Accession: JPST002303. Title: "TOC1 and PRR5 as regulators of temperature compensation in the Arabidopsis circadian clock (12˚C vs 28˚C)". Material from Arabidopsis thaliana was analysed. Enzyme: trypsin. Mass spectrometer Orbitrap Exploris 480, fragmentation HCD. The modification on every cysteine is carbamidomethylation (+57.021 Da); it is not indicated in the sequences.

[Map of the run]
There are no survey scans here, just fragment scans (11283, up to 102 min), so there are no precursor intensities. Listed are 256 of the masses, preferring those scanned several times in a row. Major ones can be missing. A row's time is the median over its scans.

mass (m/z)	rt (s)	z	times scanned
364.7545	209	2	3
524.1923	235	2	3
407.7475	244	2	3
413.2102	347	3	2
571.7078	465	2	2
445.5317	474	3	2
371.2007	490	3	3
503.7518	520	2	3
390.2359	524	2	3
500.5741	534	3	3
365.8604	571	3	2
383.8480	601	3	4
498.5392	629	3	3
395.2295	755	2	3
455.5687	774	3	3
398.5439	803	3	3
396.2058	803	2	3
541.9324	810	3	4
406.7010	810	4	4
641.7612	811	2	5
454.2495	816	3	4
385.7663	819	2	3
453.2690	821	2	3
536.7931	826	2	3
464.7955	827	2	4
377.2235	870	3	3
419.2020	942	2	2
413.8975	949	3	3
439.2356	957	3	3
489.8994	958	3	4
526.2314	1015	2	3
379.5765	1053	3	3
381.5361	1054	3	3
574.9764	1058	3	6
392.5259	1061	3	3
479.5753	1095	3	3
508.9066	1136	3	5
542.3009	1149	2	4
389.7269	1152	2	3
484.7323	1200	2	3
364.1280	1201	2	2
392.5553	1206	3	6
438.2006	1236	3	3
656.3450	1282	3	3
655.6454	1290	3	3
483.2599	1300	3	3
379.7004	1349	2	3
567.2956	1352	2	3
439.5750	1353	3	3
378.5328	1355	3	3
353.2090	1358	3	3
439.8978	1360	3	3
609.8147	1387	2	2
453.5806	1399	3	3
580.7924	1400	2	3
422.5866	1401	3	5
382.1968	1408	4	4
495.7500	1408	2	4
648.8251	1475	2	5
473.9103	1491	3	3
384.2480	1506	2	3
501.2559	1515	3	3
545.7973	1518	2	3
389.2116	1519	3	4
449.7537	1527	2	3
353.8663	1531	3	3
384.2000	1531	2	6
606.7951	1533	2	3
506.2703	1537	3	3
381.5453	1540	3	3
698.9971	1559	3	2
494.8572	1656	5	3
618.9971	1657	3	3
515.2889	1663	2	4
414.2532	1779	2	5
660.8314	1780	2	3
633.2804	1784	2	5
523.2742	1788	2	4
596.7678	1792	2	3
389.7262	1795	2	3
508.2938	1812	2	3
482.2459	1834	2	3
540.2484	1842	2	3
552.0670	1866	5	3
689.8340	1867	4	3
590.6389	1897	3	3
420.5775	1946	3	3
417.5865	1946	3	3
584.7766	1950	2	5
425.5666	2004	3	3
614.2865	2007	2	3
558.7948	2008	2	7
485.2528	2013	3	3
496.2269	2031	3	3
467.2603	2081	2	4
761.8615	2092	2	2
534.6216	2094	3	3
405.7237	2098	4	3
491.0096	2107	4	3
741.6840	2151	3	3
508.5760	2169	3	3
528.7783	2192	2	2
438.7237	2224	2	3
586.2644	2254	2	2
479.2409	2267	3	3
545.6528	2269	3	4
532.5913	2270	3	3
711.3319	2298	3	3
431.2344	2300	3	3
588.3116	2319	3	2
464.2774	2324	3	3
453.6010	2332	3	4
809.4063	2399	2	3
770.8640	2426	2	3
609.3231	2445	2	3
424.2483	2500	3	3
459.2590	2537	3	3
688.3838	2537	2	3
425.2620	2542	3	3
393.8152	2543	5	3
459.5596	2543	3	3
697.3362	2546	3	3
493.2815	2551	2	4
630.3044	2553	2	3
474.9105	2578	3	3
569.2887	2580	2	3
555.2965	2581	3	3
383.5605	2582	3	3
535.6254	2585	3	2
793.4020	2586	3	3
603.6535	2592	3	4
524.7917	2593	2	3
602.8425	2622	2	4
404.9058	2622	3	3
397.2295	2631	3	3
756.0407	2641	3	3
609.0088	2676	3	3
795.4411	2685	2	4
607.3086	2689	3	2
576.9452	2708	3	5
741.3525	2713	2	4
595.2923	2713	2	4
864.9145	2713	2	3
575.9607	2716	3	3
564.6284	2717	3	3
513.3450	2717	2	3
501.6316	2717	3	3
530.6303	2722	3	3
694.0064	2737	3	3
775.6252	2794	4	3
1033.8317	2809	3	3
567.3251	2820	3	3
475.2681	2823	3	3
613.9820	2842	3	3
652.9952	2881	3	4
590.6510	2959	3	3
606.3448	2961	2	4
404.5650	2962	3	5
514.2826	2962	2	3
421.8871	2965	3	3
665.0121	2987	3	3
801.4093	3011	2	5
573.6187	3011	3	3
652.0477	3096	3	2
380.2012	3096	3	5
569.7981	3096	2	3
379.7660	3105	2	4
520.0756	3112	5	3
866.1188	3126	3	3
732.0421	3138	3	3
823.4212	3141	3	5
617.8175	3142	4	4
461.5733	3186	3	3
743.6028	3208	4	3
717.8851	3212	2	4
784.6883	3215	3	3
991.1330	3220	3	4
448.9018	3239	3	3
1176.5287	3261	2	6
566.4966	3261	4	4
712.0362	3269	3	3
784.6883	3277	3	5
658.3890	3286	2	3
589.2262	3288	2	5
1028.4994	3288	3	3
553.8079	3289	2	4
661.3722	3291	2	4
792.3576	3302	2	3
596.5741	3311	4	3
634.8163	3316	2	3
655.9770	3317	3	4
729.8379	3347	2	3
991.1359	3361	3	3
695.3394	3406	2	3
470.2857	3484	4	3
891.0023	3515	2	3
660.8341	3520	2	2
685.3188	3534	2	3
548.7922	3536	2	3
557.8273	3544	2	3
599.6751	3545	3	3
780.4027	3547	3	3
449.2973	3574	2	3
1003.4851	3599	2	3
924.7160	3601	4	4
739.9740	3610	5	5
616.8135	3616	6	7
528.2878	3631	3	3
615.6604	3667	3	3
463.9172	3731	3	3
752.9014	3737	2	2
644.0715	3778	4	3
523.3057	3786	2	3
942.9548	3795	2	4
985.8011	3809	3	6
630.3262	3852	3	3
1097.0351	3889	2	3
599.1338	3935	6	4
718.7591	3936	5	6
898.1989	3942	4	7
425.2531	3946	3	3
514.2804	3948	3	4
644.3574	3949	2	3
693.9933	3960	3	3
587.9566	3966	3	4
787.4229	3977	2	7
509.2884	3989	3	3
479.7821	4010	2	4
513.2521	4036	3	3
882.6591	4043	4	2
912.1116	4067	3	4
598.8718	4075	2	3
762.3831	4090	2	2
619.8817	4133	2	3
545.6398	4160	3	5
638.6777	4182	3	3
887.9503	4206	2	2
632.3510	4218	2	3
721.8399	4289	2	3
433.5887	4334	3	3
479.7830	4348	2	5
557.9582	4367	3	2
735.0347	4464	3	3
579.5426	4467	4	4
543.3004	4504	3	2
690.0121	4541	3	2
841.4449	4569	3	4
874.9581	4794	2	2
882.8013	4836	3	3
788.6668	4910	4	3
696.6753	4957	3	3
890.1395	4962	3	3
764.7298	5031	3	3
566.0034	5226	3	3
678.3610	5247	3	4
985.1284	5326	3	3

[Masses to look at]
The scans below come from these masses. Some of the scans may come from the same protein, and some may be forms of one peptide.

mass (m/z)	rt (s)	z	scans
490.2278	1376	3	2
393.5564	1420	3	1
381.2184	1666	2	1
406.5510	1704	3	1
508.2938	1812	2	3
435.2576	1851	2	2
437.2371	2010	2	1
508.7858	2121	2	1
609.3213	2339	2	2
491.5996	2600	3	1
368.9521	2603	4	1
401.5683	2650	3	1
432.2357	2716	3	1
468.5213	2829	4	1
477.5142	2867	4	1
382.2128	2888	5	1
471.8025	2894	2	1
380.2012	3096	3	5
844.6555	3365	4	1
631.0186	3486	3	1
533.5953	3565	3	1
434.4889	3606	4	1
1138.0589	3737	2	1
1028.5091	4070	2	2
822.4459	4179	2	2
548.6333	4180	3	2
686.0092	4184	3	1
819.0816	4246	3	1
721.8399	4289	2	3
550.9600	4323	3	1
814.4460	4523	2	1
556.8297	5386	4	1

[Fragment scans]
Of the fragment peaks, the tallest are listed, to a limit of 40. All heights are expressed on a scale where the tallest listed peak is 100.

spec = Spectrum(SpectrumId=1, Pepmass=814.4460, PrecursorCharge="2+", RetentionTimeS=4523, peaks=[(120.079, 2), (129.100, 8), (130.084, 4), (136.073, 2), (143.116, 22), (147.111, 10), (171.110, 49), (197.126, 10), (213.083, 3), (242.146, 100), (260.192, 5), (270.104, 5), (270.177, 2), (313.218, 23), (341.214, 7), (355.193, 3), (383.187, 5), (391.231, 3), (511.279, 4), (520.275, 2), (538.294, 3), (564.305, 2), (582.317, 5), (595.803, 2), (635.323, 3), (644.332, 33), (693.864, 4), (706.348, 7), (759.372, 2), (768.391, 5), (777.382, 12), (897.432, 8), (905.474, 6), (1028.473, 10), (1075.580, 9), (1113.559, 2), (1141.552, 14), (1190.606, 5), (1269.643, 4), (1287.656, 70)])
Annotated peaks:
147.111 y_1 +K
260.192 y_2 +L
391.231 y_3 +M
520.275 y_4 +E
706.348 y_5 +W
777.382 y_6 +A
905.474 y_7 +K
1075.580 y_9 +GL
538.294 y_9^2+
1190.606 y_10 +D
595.803 y_10^2+
1287.656 y_11 +P
644.332 y_11^2+
693.864 y_12^2+ +V
171.110 b_2 +VA
242.146 b_3 +A
341.214 b_4 +V
129.100 y_1-18
130.084 y_1-17
759.372 y_6-18
1269.643 y_11-18
635.323 y_11-18^2+
143.116 a_2
313.218 a_4
197.126 int(VP)
213.083 int(PD)
270.104 int(PDG)
383.187 int(AVPD)
511.279 int(PDGLK)
582.317 int(PDGLKA)
Plausible peptides:
1. VAAVPDGLKAWEMLK (almost certain, 99%)
Source protein: Two-component response regulator-like APRR5 (APRR5, Q6LA42)

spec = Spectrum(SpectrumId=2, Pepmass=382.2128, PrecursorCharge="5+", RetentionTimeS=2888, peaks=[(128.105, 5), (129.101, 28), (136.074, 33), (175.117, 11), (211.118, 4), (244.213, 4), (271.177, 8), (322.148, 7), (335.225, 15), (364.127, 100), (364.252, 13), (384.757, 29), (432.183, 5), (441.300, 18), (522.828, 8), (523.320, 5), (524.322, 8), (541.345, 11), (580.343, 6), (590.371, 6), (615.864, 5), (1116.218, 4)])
Annotated peaks:
175.117 y_1 +R
541.345 y_4 +PLR
271.177 y_4^2+
335.225 y_5^2+ +K
384.757 y_6^2+ +V
441.300 y_7^2+ +L
522.828 y_8^2+ +Y
580.343 y_9^2+ +D
615.864 y_10^2+ +A
432.183 b_8^2+
524.322 y_4-17
136.074 Imm-Y
Plausible peptides:
1. CM[+15.9949]LKGAADYLVKPLRR (almost certain, 99%)
Source protein: Two-component response regulator-like APRR5 (APRR5, Q6LA42)

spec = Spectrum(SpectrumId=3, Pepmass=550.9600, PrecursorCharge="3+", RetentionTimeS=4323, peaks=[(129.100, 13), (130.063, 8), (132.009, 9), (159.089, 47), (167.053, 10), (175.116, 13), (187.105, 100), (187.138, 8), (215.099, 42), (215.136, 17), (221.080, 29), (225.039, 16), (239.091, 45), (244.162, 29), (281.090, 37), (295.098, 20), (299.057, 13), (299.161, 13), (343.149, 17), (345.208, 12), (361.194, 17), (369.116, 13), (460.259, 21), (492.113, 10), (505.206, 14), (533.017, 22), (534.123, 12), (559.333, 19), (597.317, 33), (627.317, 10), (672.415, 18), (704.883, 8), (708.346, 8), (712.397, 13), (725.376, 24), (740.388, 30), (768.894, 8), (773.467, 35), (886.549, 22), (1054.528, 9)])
Annotated peaks:
175.116 y_1 +R
361.194 y_2 +W
460.259 y_3 +V
597.317 y_4 +H
299.161 y_4^2+
725.376 y_5 +Q
768.894 y_11^2+
627.317 b_5
740.388 b_6 +L
1054.528 b_8 +WQ
708.346 y_5-17
712.397 a_6
159.089 Imm-W
Plausible peptides:
1. NELRNLWQHVWR (almost certain, 99%)
Source protein: Two-component response regulator-like APRR5 (APRR5, Q6LA42)

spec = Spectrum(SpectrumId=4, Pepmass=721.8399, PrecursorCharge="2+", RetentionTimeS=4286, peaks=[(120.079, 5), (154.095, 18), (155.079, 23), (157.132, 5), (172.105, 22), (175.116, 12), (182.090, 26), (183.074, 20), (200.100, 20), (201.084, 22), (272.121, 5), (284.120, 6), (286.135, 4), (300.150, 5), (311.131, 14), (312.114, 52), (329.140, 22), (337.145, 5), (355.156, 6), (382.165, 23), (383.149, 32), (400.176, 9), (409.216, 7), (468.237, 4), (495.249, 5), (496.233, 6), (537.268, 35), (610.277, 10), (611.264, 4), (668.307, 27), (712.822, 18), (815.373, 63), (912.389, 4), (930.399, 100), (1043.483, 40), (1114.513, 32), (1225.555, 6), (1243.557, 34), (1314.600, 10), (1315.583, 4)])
Annotated peaks:
175.116 y_1 +R
409.216 y_3 +SF
537.268 y_5 +GA
668.307 y_6 +M
815.373 y_7 +F
930.399 y_8 +D
1043.483 y_9 +I
1114.513 y_10 +A
1243.557 y_11 +E
1314.600 y_12 +A
200.100 b_2 +QA
329.140 b_3 +E
400.176 b_4 +A
912.389 y_8-18
1225.555 y_11-18
182.090 b_2-18
183.074 b_2-17
311.131 b_3-18
312.114 b_3-17
382.165 b_4-18
383.149 b_4-17
495.249 b_5-18
496.233 b_5-17
610.277 b_6-18
172.105 a_2
712.822 precursor-18^2+
201.084 int(AE)
272.121 int(AEA)
300.150 int(AID)
120.079 Imm-F
Plausible peptides:
1. QAEAIDFMGASFR (almost certain, 99%)
Source protein: Two-component response regulator-like APRR5 (APRR5, Q6LA42)

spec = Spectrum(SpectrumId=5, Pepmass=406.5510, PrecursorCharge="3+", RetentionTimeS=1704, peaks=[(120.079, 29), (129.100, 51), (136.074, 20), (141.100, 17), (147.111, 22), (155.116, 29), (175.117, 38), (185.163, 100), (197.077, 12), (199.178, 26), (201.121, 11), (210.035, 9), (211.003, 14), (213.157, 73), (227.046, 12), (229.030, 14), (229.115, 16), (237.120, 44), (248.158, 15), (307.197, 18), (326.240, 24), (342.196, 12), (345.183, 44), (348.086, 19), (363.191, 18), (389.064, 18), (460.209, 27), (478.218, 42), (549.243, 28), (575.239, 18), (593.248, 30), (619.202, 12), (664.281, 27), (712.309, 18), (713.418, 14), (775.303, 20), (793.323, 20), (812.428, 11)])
Annotated peaks:
175.117 y_1 +R
363.191 y_3 +ST
478.218 y_4 +D
593.248 y_5 +D
664.281 y_6 +A
793.323 y_7 +E
213.157 b_2 +VL
326.240 b_3 +L
345.183 y_3-18
460.209 y_4-18
575.239 y_5-18
185.163 a_2
201.121 int(VE-28)
229.115 int(VE)
342.196 int(LVE)
Plausible peptides:
1. VLLVEADDSTR (almost certain, 99%)
Source protein: Two-component response regulator-like APRR5 (APRR5, Q6LA42)

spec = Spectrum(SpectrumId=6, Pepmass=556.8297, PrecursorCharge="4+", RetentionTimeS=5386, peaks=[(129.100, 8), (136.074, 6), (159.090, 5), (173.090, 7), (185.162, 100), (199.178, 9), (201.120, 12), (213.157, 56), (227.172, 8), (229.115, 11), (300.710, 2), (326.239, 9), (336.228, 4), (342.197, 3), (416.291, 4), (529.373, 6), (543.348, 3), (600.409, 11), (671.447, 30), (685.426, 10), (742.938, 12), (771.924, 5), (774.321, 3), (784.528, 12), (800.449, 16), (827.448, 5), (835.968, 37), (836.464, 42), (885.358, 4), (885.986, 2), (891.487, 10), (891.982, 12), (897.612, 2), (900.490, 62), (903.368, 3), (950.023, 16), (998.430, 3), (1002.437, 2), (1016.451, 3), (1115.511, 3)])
Annotated peaks:
416.291 y_3 +LRK
529.373 y_4 +L
600.409 y_5 +A
300.710 y_5^2+
671.447 y_6 +A
336.228 y_6^2+
784.528 y_7 +I
897.612 y_8 +I
685.426 y_12^2+
742.938 y_13^2+ +D
800.449 y_14^2+ +D
835.968 y_15^2+ +A
900.490 y_16^2+ +E
950.023 y_17^2+ +V
213.157 b_2 +VL
326.239 b_3 +L
129.100 y_1-18
827.448 y_15-17^2+
891.487 y_16-18^2+
891.982 y_16-17^2+
185.162 a_2
199.178 int(LL-28)
201.120 int(VE-28)
227.172 int(LL)
229.115 int(VE)
342.197 int(LVE)
836.464 y_15^2+ 13C
Plausible peptides:
1. VLLVEADDSTRQIIAALLRK (almost certain, 99%)
Source protein: Two-component response regulator-like APRR5 (APRR5, Q6LA42)

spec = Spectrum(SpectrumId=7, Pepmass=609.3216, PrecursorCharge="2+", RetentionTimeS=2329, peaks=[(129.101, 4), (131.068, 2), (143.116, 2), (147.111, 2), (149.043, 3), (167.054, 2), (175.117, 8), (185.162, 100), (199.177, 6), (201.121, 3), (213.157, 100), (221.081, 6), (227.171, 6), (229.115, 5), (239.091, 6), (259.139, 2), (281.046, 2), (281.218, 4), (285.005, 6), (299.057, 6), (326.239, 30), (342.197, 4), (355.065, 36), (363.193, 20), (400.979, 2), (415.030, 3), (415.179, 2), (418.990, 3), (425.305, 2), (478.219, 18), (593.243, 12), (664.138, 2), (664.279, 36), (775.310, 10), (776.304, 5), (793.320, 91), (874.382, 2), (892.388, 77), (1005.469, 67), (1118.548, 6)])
Same neutral mass as scan 5, at another charge, but 10 min later. Shared peaks include that scan's b_2, b_3, y_1, y_3, y_4, y_5, y_6 and y_7.
Annotated peaks:
175.117 y_1 +R
363.193 y_3 +ST
478.219 y_4 +D
593.243 y_5 +D
664.279 y_6 +A
793.320 y_7 +E
892.388 y_8 +V
1005.469 y_9 +L
1118.548 y_10 +L
213.157 b_2 +VL
326.239 b_3 +L
425.305 b_4 +V
259.139 y_2-17
775.310 y_7-18
874.382 y_8-18
185.162 a_2
199.177 int(LL-28)
201.121 int(VE-28)
227.171 int(LL)
229.115 int(VE)
342.197 int(LVE)
415.179 int(VEAD)
Plausible peptides:
1. VLLVEADDSTR (almost certain, 99%)
Source protein: Two-component response regulator-like APRR5 (APRR5, Q6LA42)

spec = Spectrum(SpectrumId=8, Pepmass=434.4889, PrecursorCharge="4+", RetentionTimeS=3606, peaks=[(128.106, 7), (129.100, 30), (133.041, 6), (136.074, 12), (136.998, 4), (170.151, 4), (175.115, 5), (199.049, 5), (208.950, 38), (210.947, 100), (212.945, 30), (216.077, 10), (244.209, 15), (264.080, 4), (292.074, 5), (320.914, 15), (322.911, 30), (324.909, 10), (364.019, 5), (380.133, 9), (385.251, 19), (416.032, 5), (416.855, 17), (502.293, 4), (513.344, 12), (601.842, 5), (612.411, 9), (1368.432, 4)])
Annotated peaks:
175.115 y_1 +R
385.251 y_3 +PL
513.344 y_4 +K
612.411 y_5 +V
502.293 y_8^2+ +DYL
601.842 y_11^2+ +GAA
292.074 b_2 +CM
133.041 a_1
264.080 a_2
136.074 Imm-Y
Plausible peptides:
1. CMLKGAADYLVKPLR (highly likely, 90%)
Source protein: Two-component response regulator-like APRR5 (APRR5, Q6LA42)

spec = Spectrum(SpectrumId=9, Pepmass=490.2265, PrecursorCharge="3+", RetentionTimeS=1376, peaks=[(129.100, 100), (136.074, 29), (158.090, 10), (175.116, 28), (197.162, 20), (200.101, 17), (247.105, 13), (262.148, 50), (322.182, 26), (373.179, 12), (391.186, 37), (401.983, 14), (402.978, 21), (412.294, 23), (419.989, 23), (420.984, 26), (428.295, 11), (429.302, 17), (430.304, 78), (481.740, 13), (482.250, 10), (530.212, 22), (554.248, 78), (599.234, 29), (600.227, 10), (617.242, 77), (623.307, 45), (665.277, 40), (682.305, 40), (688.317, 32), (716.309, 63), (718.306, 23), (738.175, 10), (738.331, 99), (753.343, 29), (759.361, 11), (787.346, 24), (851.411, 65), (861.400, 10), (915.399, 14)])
Annotated peaks:
175.116 y_1 +R
262.148 y_2 +S
391.186 y_3 +E
554.248 y_4 +Y
682.305 y_5 +Q
753.343 y_6 +A
530.212 b_4
617.242 b_5 +S
716.309 b_6 +V
787.346 b_7 +A
915.399 b_8 +Q
158.090 y_1-17
665.277 y_5-17
599.234 b_5-18
373.179 a_3
688.317 a_6
200.101 int(AQ)
136.074 Imm-Y
Plausible peptides:
1. N[+0.9840]REESVAQYESR (highly likely, 95%)
Source protein: Two-component response regulator-like APRR5 (APRR5, Q6LA42)

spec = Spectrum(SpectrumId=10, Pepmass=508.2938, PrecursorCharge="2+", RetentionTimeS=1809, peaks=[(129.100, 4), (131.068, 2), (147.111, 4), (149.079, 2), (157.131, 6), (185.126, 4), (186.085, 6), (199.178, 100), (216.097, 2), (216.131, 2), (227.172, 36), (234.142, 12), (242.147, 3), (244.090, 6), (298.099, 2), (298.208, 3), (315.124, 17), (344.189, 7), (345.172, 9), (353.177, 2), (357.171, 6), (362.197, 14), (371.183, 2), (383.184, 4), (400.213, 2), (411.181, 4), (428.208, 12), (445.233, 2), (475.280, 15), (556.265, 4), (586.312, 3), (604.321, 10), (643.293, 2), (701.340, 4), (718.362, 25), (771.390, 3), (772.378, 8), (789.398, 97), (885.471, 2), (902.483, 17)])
Annotated peaks:
147.111 y_1 +K
234.142 y_2 +S
362.197 y_3 +Q
475.280 y_4 +L
604.321 y_5 +E
718.362 y_6 +N
789.398 y_7 +A
902.483 y_8 +L
227.172 b_2 +LL
298.208 b_3 +A
129.100 y_1-18
216.131 y_2-18
344.189 y_3-18
345.172 y_3-17
586.312 y_5-18
701.340 y_6-17
771.390 y_7-18
772.378 y_7-17
199.178 a_2
157.131 int(LA-28)
185.126 int(LA)
186.085 int(AN)
216.097 int(QS)
242.147 int(LQ)
244.090 int(NE)
315.124 int(ANE)
357.171 int(NEL)
428.208 int(LANE)
Plausible peptides:
1. LLANELQSK (almost certain, 99%)
Source protein: Two-component response regulator-like APRR5 (APRR5, Q6LA42)

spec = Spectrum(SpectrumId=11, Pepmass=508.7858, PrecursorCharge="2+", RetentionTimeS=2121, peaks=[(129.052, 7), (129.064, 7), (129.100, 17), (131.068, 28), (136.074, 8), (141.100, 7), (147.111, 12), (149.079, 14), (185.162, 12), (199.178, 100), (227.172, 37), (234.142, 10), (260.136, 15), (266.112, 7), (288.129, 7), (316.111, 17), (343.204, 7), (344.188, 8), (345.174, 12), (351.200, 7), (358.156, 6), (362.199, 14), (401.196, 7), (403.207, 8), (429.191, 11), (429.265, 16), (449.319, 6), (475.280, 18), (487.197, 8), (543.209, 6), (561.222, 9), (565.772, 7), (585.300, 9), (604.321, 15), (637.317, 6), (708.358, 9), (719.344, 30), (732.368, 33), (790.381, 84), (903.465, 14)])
Compared with scan 10, this peptide measures about 0.98 Da heavier. Shared peaks include that scan's b_2, y_1, y_2, y_3, y_4 and y_5. Moved by the same mass: that scan's y_6 to 719.344, y_7 to 790.381, y_8 to 903.465.
Annotated peaks:
147.111 y_1 +K
234.142 y_2 +S
362.199 y_3 +Q
475.280 y_4 +L
604.321 y_5 +E
719.344 y_6 +N[+0.9840]
790.381 y_7 +A
903.465 y_8 +L
227.172 b_2 +LL
129.100 y_1-18
344.188 y_3-18
345.174 y_3-17
199.178 a_2
316.111 int(AN[+0.9840]E)
358.156 int(N[+0.9840]EL)
429.191 int(LAN[+0.9840]E)
Plausible peptides:
1. LLAN[+0.9840]ELQSK (almost certain, 99%)
Source protein: Two-component response regulator-like APRR5 (APRR5, Q6LA42)

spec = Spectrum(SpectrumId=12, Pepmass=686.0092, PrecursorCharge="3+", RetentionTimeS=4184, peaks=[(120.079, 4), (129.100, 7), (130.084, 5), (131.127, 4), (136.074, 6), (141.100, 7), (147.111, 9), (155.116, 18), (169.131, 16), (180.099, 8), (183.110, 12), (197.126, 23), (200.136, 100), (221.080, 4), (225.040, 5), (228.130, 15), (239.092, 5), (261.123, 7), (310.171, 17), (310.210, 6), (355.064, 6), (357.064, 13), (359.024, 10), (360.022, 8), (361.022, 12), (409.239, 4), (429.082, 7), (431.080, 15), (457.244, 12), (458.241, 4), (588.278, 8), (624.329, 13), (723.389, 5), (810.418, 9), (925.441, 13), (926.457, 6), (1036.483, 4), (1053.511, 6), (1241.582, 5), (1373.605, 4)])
Annotated peaks:
147.111 y_1 +K
310.171 y_2 +Y
409.239 y_3 +V
624.329 y_5 +NT
723.389 y_6 +V
810.418 y_7 +S
925.441 y_8 +D
1053.511 y_9 +Q
1241.582 y_11 +ST
228.130 b_2 +NI
129.100 y_1-18
130.084 y_1-17
1036.483 y_9-17
200.136 a_2
169.131 int(PV-28)
197.126 int(PV)
310.210 int(IPV)
588.278 int(PVIMM[+15.9949])
136.074 Imm-Y
Plausible peptides:
1. NIPVIMM[+15.9949]STQDSVNTVYK (about even, 45%)
2. NIPVIM[+15.9949]MSTQDSVNTVYK (about even, 40%)
Source protein: Two-component response regulator-like APRR5 (APRR5, Q6LA42)

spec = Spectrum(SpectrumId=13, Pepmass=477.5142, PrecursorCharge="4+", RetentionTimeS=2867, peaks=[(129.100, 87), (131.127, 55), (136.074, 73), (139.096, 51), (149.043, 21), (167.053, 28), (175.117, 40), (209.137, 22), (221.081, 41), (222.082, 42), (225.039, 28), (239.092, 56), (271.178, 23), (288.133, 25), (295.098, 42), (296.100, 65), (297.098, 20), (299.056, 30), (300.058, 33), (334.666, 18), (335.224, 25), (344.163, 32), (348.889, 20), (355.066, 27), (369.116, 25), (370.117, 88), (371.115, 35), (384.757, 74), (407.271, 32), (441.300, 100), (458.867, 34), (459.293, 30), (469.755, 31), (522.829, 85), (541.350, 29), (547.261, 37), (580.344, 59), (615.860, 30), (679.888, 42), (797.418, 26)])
Same neutral mass as scan 2, at another charge and at about the same time. Shared peaks include that scan's y_4, y_4^2+, y_5^2+, y_6^2+, y_7^2+, y_8^2+, y_9^2+ and y_10^2+.
Annotated peaks:
175.117 y_1 +R
541.350 y_4 +PLR
271.178 y_4^2+
335.224 y_5^2+ +K
384.757 y_6^2+ +V
441.300 y_7^2+ +L
522.829 y_8^2+ +Y
348.889 y_8^3+
580.344 y_9^2+ +D
615.860 y_10^2+ +A
679.888 y_12^2+ +GA
136.074 Imm-Y
Plausible peptides:
1. CM[+15.9949]LKGAADYLVKPLRR (almost certain, 99%)
Source protein: Two-component response regulator-like APRR5 (APRR5, Q6LA42)

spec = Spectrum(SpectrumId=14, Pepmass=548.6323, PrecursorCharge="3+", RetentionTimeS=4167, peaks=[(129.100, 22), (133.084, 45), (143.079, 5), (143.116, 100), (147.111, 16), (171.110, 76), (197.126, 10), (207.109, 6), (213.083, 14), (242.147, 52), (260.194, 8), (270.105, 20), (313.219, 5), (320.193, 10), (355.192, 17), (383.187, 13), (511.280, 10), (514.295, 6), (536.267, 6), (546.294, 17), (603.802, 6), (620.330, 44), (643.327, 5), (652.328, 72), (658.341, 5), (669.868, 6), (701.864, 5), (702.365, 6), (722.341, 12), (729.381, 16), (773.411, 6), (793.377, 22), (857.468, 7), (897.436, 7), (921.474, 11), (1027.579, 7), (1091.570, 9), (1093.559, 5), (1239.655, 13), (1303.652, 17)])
Relative to scan 1, this peptide measures about 16.00 Da heavier. Recurring here: scan 1's b_2, b_3, y_1 and y_2. Moved by the same mass, divided by the ion's charge: scan 1's y_4 to 536.267, y_5 to 722.341, y_6 to 793.377, y_7 to 921.474, y_9^2+ to 546.294.
Annotated peaks:
147.111 y_1 +K
260.194 y_2 +L
536.267 y_4 +EM[+15.9949]
722.341 y_5 +W
793.377 y_6 +A
921.474 y_7 +K
546.294 y_9^2+ +GL
603.802 y_10^2+ +D
1303.652 y_11 +P
652.328 y_11^2+
701.864 y_12^2+ +V
171.110 b_2 +VA
242.147 b_3 +A
129.100 y_1-18
729.381 y_6-64
1027.579 y_9-64
514.295 y_9-64^2+
1239.655 y_11-64
620.330 y_11-64^2+
643.327 y_11-18^2+
669.868 y_12-64^2+
1091.570 b_11-17
143.116 a_2
143.079 int(AA)
197.126 int(VP)
213.083 int(PD)
270.105 int(PDG)
313.219 int(LKA)
383.187 int(AVPD)
511.280 int(PDGLK)
702.365 y_12^2+ 13C
Plausible peptides:
1. VAAVPDGLKAWEM[+15.9949]LK (almost certain, 99%)
Source protein: Two-component response regulator-like APRR5 (APRR5, Q6LA42)

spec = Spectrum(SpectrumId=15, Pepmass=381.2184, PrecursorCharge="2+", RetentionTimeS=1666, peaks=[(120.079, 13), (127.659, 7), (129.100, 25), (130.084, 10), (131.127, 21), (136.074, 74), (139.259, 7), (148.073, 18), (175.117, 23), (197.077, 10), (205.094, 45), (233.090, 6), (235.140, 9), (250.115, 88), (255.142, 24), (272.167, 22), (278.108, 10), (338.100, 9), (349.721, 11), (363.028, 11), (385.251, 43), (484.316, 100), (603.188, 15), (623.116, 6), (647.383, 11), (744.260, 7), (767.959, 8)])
Annotated peaks:
175.117 y_1 +R
272.167 y_2 +P
385.251 y_3 +I
484.316 y_4 +V
647.383 y_5 +Y
278.108 b_3 +GGY
255.142 y_2-17
250.115 a_3
136.074 Imm-Y
Plausible peptides:
1. GGYVIPR (almost certain, 99%)
Source protein: Steroid 5-alpha-reductase DET2 (DET2, Q38944)

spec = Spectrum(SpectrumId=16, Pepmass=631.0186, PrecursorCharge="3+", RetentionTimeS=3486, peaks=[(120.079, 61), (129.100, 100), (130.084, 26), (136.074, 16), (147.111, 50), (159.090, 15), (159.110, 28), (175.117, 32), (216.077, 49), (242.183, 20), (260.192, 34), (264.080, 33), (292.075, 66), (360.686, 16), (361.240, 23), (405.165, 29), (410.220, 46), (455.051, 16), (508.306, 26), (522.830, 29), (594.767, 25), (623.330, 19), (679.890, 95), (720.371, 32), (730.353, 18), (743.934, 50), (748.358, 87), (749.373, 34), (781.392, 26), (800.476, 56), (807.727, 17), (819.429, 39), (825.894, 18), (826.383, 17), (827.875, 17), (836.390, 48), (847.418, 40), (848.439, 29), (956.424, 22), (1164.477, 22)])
Relative to scan 13, the neutral mass is about 15.99 Da lighter. Shared peaks include scan 13's y_1, y_8^2+ and y_12^2+.
Annotated peaks:
175.117 y_1 +R
522.830 y_8^2+
679.890 y_12^2+
743.934 y_13^2+ +K
800.476 y_14^2+ +L
292.075 b_2 +CM
264.080 a_2
136.074 Imm-Y
Plausible peptides:
1. CMLKGAADYLVKPLRR (highly likely, 90%)
Source protein: Two-component response regulator-like APRR5 (APRR5, Q6LA42)

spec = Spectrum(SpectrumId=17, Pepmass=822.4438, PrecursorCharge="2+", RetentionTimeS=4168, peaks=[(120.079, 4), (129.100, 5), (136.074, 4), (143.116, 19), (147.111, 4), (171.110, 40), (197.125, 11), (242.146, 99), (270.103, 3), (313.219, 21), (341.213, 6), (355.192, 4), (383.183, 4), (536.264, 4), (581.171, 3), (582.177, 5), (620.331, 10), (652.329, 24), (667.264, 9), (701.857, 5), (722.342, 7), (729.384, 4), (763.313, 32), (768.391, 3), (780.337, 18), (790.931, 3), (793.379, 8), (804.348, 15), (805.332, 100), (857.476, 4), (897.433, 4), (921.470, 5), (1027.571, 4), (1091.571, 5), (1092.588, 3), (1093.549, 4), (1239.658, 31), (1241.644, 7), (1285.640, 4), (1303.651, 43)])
Same neutral mass as scan 14, at another charge and at about the same time. The peaks in common include that scan's y_1, y_4, y_5, y_6, y_7, y_11, y_11^2+ and y_12^2+.
Annotated peaks:
147.111 y_1 +K
536.264 y_4 +EM[+15.9949]L
722.342 y_5 +W
793.379 y_6 +A
921.470 y_7 +K
1091.571 y_9 +GL
1303.651 y_11 +PD
652.329 y_11^2+
701.857 y_12^2+ +V
171.110 b_2 +VA
242.146 b_3 +A
341.213 b_4 +V
129.100 y_1-18
729.384 y_6-64
857.476 y_7-64
1027.571 y_9-64
1239.658 y_11-64
1285.640 y_11-18
620.331 y_11-64^2+
143.116 a_2
313.219 a_4
197.125 int(VP)
270.103 int(PDG)
383.183 int(AVPD)
Plausible peptides:
1. VAAVPDGLKAWEM[+15.9949]LK (almost certain, 99%)
Source protein: Two-component response regulator-like APRR5 (APRR5, Q6LA42)

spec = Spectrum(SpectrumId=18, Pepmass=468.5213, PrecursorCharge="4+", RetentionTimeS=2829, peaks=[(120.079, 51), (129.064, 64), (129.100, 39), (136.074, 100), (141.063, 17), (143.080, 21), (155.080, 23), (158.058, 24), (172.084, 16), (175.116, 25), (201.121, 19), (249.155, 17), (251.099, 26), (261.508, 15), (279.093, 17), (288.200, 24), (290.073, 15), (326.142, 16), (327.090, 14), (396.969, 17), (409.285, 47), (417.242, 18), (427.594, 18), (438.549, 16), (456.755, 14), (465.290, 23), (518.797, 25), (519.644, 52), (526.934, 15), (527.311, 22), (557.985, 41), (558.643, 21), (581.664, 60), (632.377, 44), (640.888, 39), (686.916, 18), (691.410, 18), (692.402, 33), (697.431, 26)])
Annotated peaks:
175.116 y_1 +R
288.200 y_2 +L
417.242 y_3 +E
527.311 y_8^2+
640.888 y_10^2+ +VK
427.594 y_10^3+
697.431 y_11^2+ +L
465.290 y_11^3+
519.644 y_12^3+ +Y
557.985 y_13^3+ +D
581.664 y_14^3+ +A
129.064 b_2 +GA
518.797 y_8-17^2+
632.377 y_10-17^2+
143.080 int(AA)
251.099 int(DY-28)
279.093 int(DY)
136.074 Imm-Y
Plausible peptides:
1. GAADYLVKPLRRNELR (almost certain, 99%)
Source protein: Two-component response regulator-like APRR5 (APRR5, Q6LA42)

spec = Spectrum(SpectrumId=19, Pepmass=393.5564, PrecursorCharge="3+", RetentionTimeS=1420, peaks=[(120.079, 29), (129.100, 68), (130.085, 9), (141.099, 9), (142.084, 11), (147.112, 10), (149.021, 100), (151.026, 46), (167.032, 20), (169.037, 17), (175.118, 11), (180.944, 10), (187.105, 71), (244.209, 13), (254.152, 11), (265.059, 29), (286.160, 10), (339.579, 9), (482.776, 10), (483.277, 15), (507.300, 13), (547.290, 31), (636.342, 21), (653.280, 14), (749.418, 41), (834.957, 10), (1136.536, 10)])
Annotated peaks:
147.112 y_1 +K
507.300 y_4 +GFR
254.152 y_4^2+
636.342 y_5 +E
749.418 y_6 +L
482.776 y_8^2+ +SK
129.100 y_1-18
130.085 y_1-17
187.105 a_2
120.079 Imm-F
Plausible peptides:
1. DVSKLEGFRK (almost certain, 99%)
Source protein: Uncharacterized protein At4g15545 (At4g15545, Q93W28)

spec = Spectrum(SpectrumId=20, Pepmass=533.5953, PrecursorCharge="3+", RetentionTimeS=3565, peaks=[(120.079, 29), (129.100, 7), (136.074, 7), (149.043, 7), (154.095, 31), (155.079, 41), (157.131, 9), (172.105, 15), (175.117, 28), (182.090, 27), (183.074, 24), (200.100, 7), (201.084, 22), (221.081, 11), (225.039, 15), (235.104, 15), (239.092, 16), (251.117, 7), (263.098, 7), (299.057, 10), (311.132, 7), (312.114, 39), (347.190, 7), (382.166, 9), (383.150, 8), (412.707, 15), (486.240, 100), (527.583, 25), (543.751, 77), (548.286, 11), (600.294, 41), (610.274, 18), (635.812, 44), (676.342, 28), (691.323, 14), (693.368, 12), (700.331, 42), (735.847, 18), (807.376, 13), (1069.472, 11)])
Relative to scan 4, this peptide measures about 156.10 Da heavier. The peaks in common include scan 4's b_2 and y_1. Shifted by that mass: that scan's y_5 to 693.368 (y_6 here).
Annotated peaks:
175.117 y_1 +R
693.368 y_6
347.190 y_6^2+
412.707 y_7^2+ +M
486.240 y_8^2+ +F
543.751 y_9^2+ +D
600.294 y_10^2+ +I
635.812 y_11^2+ +A
700.331 y_12^2+ +E
735.847 y_13^2+ +A
200.100 b_2 +QA
548.286 y_4-17
676.342 y_6-17
807.376 y_7-17
1069.472 y_9-17
691.323 y_12-18^2+
182.090 b_2-18
183.074 b_2-17
311.132 b_3-18
312.114 b_3-17
382.166 b_4-18
383.150 b_4-17
610.274 b_6-18
172.105 a_2
527.583 precursor-18^3+
201.084 int(AE)
235.104 int(SF)
263.098 int(DF)
120.079 Imm-F
Plausible peptides:
1. QAEAIDFMGASFRR (almost certain, 99%)
Source protein: Two-component response regulator-like APRR5 (APRR5, Q6LA42)

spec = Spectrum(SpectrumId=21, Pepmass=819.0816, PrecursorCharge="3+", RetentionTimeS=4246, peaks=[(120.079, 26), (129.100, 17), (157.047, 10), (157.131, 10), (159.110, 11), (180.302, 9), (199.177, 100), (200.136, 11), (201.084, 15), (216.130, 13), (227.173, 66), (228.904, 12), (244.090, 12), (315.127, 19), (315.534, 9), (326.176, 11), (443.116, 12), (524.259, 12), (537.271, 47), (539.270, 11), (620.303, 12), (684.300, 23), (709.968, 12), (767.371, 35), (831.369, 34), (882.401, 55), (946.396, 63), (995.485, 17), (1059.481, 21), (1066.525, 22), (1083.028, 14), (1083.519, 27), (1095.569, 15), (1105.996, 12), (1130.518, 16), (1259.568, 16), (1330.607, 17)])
Annotated peaks:
537.271 y_5
684.300 y_6 +M[+15.9949]
831.369 y_7 +F
946.396 y_8 +D
1059.481 y_9 +I
1130.518 y_10 +A
1259.568 y_11 +E
227.173 b_2 +LL
767.371 y_7-64
882.401 y_8-64
995.485 y_9-64
1066.525 y_10-64
199.177 a_2
201.084 int(AE)
216.130 int(SK)
244.090 int(NE)
315.127 int(ANE)
120.079 Imm-F
Plausible peptides:
1. LLANELQSKQAEAIDFM[+15.9949]GASFR (highly likely, 90%)
Source protein: Two-component response regulator-like APRR5 (APRR5, Q6LA42)

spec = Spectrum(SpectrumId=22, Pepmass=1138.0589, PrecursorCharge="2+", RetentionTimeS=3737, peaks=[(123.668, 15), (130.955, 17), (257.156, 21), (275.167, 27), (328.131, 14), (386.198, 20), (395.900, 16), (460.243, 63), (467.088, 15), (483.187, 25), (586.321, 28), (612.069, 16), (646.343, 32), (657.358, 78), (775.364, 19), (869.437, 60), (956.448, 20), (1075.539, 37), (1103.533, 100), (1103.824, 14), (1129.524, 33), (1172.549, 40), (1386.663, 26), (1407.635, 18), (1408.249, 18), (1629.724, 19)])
Annotated peaks:
275.167 y_2 +QK
460.243 y_4 +GQ
646.343 y_6 +SV
1172.549 y_10
586.321 b_5
657.358 b_6 +A
869.437 b_8 +PD
1103.533 b_10 +SF
1386.663 b_12 +PW
1629.724 b_14 +NE
257.156 y_2-18
386.198 y_3-17
1075.539 a_10
1129.524 precursor-17^2+
Plausible peptides:
1. RQTSLAPDSFPWNESVGQQK (highly likely, 90%)
Source protein: Two-component response regulator-like APRR5 (APRR5, Q6LA42)

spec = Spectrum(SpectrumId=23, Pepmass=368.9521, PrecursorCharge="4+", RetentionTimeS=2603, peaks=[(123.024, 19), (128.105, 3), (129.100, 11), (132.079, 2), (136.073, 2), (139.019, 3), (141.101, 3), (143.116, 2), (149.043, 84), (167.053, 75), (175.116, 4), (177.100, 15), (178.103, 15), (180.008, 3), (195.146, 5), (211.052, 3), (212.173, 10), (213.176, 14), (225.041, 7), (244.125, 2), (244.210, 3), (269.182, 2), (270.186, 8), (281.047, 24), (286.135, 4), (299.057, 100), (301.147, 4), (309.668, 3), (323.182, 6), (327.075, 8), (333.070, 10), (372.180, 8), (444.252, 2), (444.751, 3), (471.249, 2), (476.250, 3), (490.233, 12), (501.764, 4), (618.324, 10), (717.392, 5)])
Annotated peaks:
175.116 y_1 +R
490.233 y_3 +WE
618.324 y_4 +K
309.668 y_4^2+
717.392 y_5 +V
444.252 y_7^2+ +GL
501.764 y_8^2+ +D
244.125 b_2 +KD
372.180 b_4 +AG
471.249 b_5 +V
Plausible peptides:
1. KDAGVDGLVKWER (highly likely, 90%)
Source protein: Two-component response regulator-like APRR5 (APRR5, Q6LA42)

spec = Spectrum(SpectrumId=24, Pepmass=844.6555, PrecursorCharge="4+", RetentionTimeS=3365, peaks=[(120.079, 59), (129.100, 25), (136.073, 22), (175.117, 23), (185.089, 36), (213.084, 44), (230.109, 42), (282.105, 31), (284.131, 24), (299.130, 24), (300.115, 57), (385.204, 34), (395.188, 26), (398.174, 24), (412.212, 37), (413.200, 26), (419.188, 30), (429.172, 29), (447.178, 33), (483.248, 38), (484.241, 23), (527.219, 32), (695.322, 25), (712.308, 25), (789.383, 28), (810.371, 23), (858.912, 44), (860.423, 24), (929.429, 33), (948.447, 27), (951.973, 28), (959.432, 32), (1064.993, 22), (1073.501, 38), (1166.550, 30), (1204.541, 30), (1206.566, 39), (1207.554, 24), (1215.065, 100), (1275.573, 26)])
Annotated peaks:
175.117 y_1 +R
789.383 y_7
860.423 y_8 +A
1204.541 y_12
1275.573 y_13 +A
858.912 y_17^2+
951.973 y_19^2+ +SV
1073.501 y_21^2+ +NE
1166.550 y_22^2+ +W
810.371 y_23^3+ +P
230.109 b_2 +QT
1215.065 b_23^2+
1064.993 y_21-17^2+
213.084 b_2-17
299.130 b_3-18
300.115 b_3-17
412.212 b_4-18
413.200 b_4-17
483.248 b_5-18
484.241 b_5-17
695.322 b_7-18
929.429 b_9-18
1206.566 b_23-17^2+
527.219 int(PWNE)
120.079 Imm-F
Plausible peptides:
1. QTSLAPDSFPWNESVGQQKAEGASANNSNGKR (highly likely, 90%)
Source protein: Two-component response regulator-like APRR5 (APRR5, Q6LA42)

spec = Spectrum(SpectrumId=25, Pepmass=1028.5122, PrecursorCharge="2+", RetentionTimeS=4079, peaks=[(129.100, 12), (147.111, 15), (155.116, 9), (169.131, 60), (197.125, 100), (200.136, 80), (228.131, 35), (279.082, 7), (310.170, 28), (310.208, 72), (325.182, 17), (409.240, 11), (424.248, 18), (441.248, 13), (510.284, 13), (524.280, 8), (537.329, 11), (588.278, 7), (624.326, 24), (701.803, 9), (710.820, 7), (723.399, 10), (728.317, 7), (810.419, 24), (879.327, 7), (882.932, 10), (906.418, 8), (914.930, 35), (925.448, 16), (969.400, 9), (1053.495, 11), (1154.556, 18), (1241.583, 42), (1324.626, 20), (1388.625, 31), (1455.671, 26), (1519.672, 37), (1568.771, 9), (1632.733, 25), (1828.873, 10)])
Annotated peaks:
147.111 y_1 +K
310.170 y_2 +Y
409.240 y_3 +V
510.284 y_4 +T
624.326 y_5 +N
723.399 y_6 +V
810.419 y_7 +S
925.448 y_8 +D
1053.495 y_9 +Q
1154.556 y_10 +T
1241.583 y_11 +S
1388.625 y_12 +M[+15.9949]
1519.672 y_13 +M
1632.733 y_14 +I
1828.873 y_16 +PV
914.930 y_16^2+
228.131 b_2 +NI
325.182 b_3 +P
424.248 b_4 +V
537.329 b_5 +I
129.100 y_1-18
1324.626 y_12-64
882.932 y_16-64^2+
906.418 y_16-17^2+
200.136 a_2
169.131 int(PV-28)
197.125 int(PV)
310.208 int(IPV)
441.248 int(PVIM)
588.278 int(PVIMM[+15.9949])
Plausible peptides:
1. NIPVIMM[+15.9949]STQDSVNTVYK (almost certain, 98%)
Source protein: Two-component response regulator-like APRR5 (APRR5, Q6LA42)

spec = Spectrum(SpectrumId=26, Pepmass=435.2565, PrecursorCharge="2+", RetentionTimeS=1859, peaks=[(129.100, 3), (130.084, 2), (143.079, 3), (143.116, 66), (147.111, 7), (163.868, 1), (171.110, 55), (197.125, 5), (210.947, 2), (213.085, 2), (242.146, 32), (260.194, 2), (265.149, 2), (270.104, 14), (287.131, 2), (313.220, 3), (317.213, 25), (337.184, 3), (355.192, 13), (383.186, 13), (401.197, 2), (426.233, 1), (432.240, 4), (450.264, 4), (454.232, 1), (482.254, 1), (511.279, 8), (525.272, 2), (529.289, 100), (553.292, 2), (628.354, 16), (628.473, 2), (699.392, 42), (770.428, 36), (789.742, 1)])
Compared with scan 1, this peptide measures about 758.38 Da lighter. The peaks in common include that scan's b_2, b_3, y_1 and y_2. Moved by the same mass, divided by the ion's charge: that scan's y_11 to 529.289 (y_5 here), y_11^2+ to 265.149 (y_5^2+ here).
Annotated peaks:
147.111 y_1 +K
260.194 y_2 +L
317.213 y_3 +G
432.240 y_4 +D
529.289 y_5 +P
265.149 y_5^2+
628.354 y_6 +V
699.392 y_7 +A
770.428 y_8 +A
171.110 b_2 +VA
242.146 b_3 +A
553.292 b_6 +VPD
129.100 y_1-18
130.084 y_1-17
511.279 y_5-18
143.116 a_2
143.079 int(AA)
197.125 int(VP)
213.085 int(PD)
270.104 int(PDG)
383.186 int(AVPD)
Plausible peptides:
1. VAAVPDGLK (almost certain, 99%)
Source protein: Two-component response regulator-like APRR5 (APRR5, Q6LA42)

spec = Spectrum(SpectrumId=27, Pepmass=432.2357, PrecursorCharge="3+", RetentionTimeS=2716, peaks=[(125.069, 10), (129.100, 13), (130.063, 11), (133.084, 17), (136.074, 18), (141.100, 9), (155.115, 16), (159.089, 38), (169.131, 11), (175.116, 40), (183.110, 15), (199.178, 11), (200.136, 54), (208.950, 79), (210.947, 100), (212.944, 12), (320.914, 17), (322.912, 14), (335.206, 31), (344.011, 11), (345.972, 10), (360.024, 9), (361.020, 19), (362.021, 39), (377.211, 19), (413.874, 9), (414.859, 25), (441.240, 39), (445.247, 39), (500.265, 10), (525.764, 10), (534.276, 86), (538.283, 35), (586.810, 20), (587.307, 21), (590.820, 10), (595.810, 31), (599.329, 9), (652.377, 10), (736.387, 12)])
Annotated peaks:
175.116 y_1 +R
377.211 y_5^2+
441.240 y_6^2+ +Q
534.276 y_7^2+ +W
590.820 y_8^2+ +L
500.265 y_3-17
599.329 y_4-17
736.387 y_5-17
525.764 y_7-17^2+
200.136 a_2
159.089 Imm-W
Plausible peptides:
1. NLWQHVWRR (almost certain, 99%)
Source protein: Two-component response regulator-like APRR5 (APRR5, Q6LA42) (or a close relative)

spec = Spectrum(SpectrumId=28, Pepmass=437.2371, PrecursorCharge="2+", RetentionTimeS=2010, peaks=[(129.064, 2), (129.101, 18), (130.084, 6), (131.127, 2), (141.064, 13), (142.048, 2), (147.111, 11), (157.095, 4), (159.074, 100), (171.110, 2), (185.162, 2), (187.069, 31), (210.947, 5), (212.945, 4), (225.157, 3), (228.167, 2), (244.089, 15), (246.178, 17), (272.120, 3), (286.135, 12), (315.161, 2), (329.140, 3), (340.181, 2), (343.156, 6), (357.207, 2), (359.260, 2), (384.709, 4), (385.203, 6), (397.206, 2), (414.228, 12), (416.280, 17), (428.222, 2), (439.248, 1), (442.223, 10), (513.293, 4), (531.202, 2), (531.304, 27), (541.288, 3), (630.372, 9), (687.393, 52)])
Annotated peaks:
147.111 y_1 +K
246.178 y_2 +V
359.260 y_3 +L
416.280 y_4 +G
531.304 y_5 +D
630.372 y_6 +V
687.393 y_7 +G
187.069 b_2 +DA
244.089 b_3 +G
343.156 b_4 +V
129.101 y_1-18
130.084 y_1-17
228.167 y_2-18
513.293 y_5-18
159.074 a_2
315.161 a_4
428.222 precursor-18^2+
129.064 int(AG)
157.095 int(GV)
171.110 int(GL)
272.120 int(GVD)
286.135 int(DGL)
329.140 int(GVDG)
385.203 int(VDGL)
Plausible peptides:
1. DAGVDGLVK (almost certain, 99%)
Source protein: Two-component response regulator-like APRR5 (APRR5, Q6LA42)

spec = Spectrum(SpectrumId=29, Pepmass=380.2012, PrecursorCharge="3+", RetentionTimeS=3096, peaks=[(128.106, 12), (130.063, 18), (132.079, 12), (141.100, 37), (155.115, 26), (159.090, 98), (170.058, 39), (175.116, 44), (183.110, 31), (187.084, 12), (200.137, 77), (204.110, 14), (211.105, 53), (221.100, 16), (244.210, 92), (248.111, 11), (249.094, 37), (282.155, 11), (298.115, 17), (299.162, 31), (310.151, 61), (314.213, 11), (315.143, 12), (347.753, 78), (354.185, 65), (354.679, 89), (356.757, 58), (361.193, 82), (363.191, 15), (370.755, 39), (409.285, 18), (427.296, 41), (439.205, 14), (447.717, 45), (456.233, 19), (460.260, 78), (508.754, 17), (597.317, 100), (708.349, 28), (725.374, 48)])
Relative to scan 27, the neutral mass is about 156.10 Da lighter. Recurring here: that scan's y_1. Moved by the same mass, divided by the ion's charge: scan 27's y_5^2+ to 299.162 (y_4^2+ here), y_6^2+ to 363.191 (y_5^2+ here), y_7^2+ to 456.233 (y_6^2+ here).
Annotated peaks:
175.116 y_1 +R
361.193 y_2 +W
460.260 y_3 +V
597.317 y_4 +H
299.162 y_4^2+
725.374 y_5 +Q
363.191 y_5^2+
456.233 y_6^2+ +W
708.349 y_5-17
354.679 y_5-17^2+
447.717 y_6-17^2+
211.105 b_2-17
200.137 a_2
315.143 int(WQ)
159.090 Imm-W
Plausible peptides:
1. NLWQHVWR (almost certain, 99%)
Source protein: Two-component response regulator-like APRR5 (APRR5, Q6LA42) (or a close relative)

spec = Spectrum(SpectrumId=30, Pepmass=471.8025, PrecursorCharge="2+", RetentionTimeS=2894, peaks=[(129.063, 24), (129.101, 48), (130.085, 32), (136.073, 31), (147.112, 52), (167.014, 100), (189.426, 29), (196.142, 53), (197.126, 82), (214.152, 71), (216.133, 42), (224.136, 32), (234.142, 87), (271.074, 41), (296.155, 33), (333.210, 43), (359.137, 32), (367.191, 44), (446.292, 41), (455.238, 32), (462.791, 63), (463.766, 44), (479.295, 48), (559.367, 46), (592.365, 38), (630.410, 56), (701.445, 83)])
Annotated peaks:
147.112 y_1 +K
234.142 y_2 +S
333.210 y_3 +V
446.292 y_4 +L
630.410 y_6 +AL
701.445 y_7 +A
129.101 y_1-18
130.085 y_1-17
216.133 y_2-18
224.136 b_2-18
296.155 b_3-17
367.191 b_4-17
479.295 b_5-18
214.152 a_2
462.791 precursor-18^2+
Plausible peptides:
1. QLAALLVSK (almost certain, 99%)
Source protein: 26S proteasome non-ATPase regulatory subunit 1 homolog A (RPN2A, O48844)

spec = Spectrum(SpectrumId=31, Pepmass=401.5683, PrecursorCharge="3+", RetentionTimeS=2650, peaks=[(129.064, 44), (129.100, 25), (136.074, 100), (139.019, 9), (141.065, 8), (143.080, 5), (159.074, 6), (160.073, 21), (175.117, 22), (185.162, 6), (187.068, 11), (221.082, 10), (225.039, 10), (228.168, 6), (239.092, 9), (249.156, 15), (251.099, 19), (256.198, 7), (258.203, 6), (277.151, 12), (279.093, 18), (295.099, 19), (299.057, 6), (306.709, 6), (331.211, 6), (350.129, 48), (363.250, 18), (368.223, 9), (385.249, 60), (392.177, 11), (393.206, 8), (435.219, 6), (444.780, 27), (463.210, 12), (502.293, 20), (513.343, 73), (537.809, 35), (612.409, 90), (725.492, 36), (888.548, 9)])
Against scan 8, the neutral mass is about 532.24 Da lighter. The peaks in common include scan 8's y_1, y_3, y_4, y_5 and y_8^2+.
Annotated peaks:
175.117 y_1 +R
385.249 y_3 +PL
513.343 y_4 +K
612.409 y_5 +V
306.709 y_5^2+
725.492 y_6 +L
363.250 y_6^2+
888.548 y_7 +Y
444.780 y_7^2+
502.293 y_8^2+ +D
537.809 y_9^2+ +A
129.064 b_2 +GA
368.223 y_3-17
143.080 int(AA)
159.074 int(AD-28)
187.068 int(AD)
228.168 int(VK)
249.156 int(YL-28)
251.099 int(DY-28)
277.151 int(YL)
279.093 int(DY)
350.129 int(ADY)
392.177 int(DYL)
463.210 int(ADYL)
136.074 Imm-Y
Plausible peptides:
1. GAADYLVKPLR (almost certain, 99%)
Source protein: Two-component response regulator-like APRR5 (APRR5, Q6LA42) (or a close relative)

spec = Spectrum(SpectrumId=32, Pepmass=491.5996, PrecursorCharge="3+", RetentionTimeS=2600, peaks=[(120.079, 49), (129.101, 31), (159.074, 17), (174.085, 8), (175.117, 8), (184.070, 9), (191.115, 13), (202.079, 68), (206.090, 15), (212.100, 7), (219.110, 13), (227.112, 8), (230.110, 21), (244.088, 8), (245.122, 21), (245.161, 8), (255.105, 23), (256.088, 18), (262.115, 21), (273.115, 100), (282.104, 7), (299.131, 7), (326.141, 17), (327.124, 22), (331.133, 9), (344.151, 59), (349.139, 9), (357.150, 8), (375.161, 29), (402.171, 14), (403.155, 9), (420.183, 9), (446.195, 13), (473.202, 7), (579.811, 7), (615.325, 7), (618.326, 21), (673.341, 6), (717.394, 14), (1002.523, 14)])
Same neutral mass as scan 23, at another charge and at about the same time. Recurring here: that scan's y_1, y_4 and y_5.
Annotated peaks:
175.117 y_1 +R
618.326 y_4 +KWE
717.394 y_5 +V
1002.523 y_8 +DGL
579.811 y_10^2+ +GV
615.325 y_11^2+ +A
Plausible peptides:
1. KDAGVDGLVKWER (highly likely, 90%)
Source protein: Two-component response regulator-like APRR5 (APRR5, Q6LA42)

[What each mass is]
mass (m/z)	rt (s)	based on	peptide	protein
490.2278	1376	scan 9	N[+0.9840]REESVAQYESR	APRR5
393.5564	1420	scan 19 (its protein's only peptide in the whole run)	DVSKLEGFRK	At4g15545 (rests on one peptide)
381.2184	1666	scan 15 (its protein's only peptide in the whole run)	GGYVIPR	DET2 (rests on one peptide)
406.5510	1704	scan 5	VLLVEADDSTR	APRR5
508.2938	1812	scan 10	LLANELQSK	APRR5
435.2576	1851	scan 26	VAAVPDGLK	APRR5
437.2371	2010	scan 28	DAGVDGLVK	APRR5
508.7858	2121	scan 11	LLAN[+0.9840]ELQSK	APRR5
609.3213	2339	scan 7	VLLVEADDSTR	APRR5
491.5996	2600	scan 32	KDAGVDGLVKWER	APRR5
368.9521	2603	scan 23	KDAGVDGLVKWER	APRR5
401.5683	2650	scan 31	GAADYLVKPLR	APRR5 (or a close relative)
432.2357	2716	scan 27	NLWQHVWRR	APRR5 (or a close relative)
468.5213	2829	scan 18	GAADYLVKPLRRNELR	APRR5
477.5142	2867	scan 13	CM[+15.9949]LKGAADYLVKPLRR	APRR5
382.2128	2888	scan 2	CM[+15.9949]LKGAADYLVKPLRR	APRR5
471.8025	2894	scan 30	QLAALLVSK	RPN2A
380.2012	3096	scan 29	NLWQHVWR	APRR5 (or a close relative)
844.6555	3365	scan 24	QTSLAPDSFPWNESVGQQKAEGASANNSNGKR	APRR5
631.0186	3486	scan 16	CMLKGAADYLVKPLRR	APRR5
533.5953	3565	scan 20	QAEAIDFMGASFRR	APRR5
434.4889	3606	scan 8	CMLKGAADYLVKPLR	APRR5
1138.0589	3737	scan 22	RQTSLAPDSFPWNESVGQQK	APRR5
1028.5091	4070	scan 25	NIPVIMM[+15.9949]STQDSVNTVYK	APRR5
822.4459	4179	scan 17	VAAVPDGLKAWEM[+15.9949]LK	APRR5
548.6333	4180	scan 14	VAAVPDGLKAWEM[+15.9949]LK	APRR5
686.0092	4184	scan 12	NIPVIMM[+15.9949]STQDSVNTVYK (site uncertain)	APRR5
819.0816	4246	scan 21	LLANELQSKQAEAIDFM[+15.9949]GASFR	APRR5
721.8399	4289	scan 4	QAEAIDFMGASFR	APRR5
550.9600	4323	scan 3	NELRNLWQHVWR	APRR5
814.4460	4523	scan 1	VAAVPDGLKAWEMLK	APRR5
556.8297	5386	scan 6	VLLVEADDSTRQIIAALLRK	APRR5

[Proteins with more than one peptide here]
- Scans 1, 2, 3, 4, 5, 6, 7, 8, 9, 10, 11, 12, 13, 14, 16, 17, 18, 20, 21, 22, 23, 24, 25, 26, 27, 28, 29, 31 and 32: 21 peptides of Two-component response regulator-like APRR5 (APRR5, Q6LA42). These scans cover residues 31-43, 52-71, 76-90, 125-203, 253-275 and 280-291 of its 558 residues. 3 of the peptides could also come from a close relative.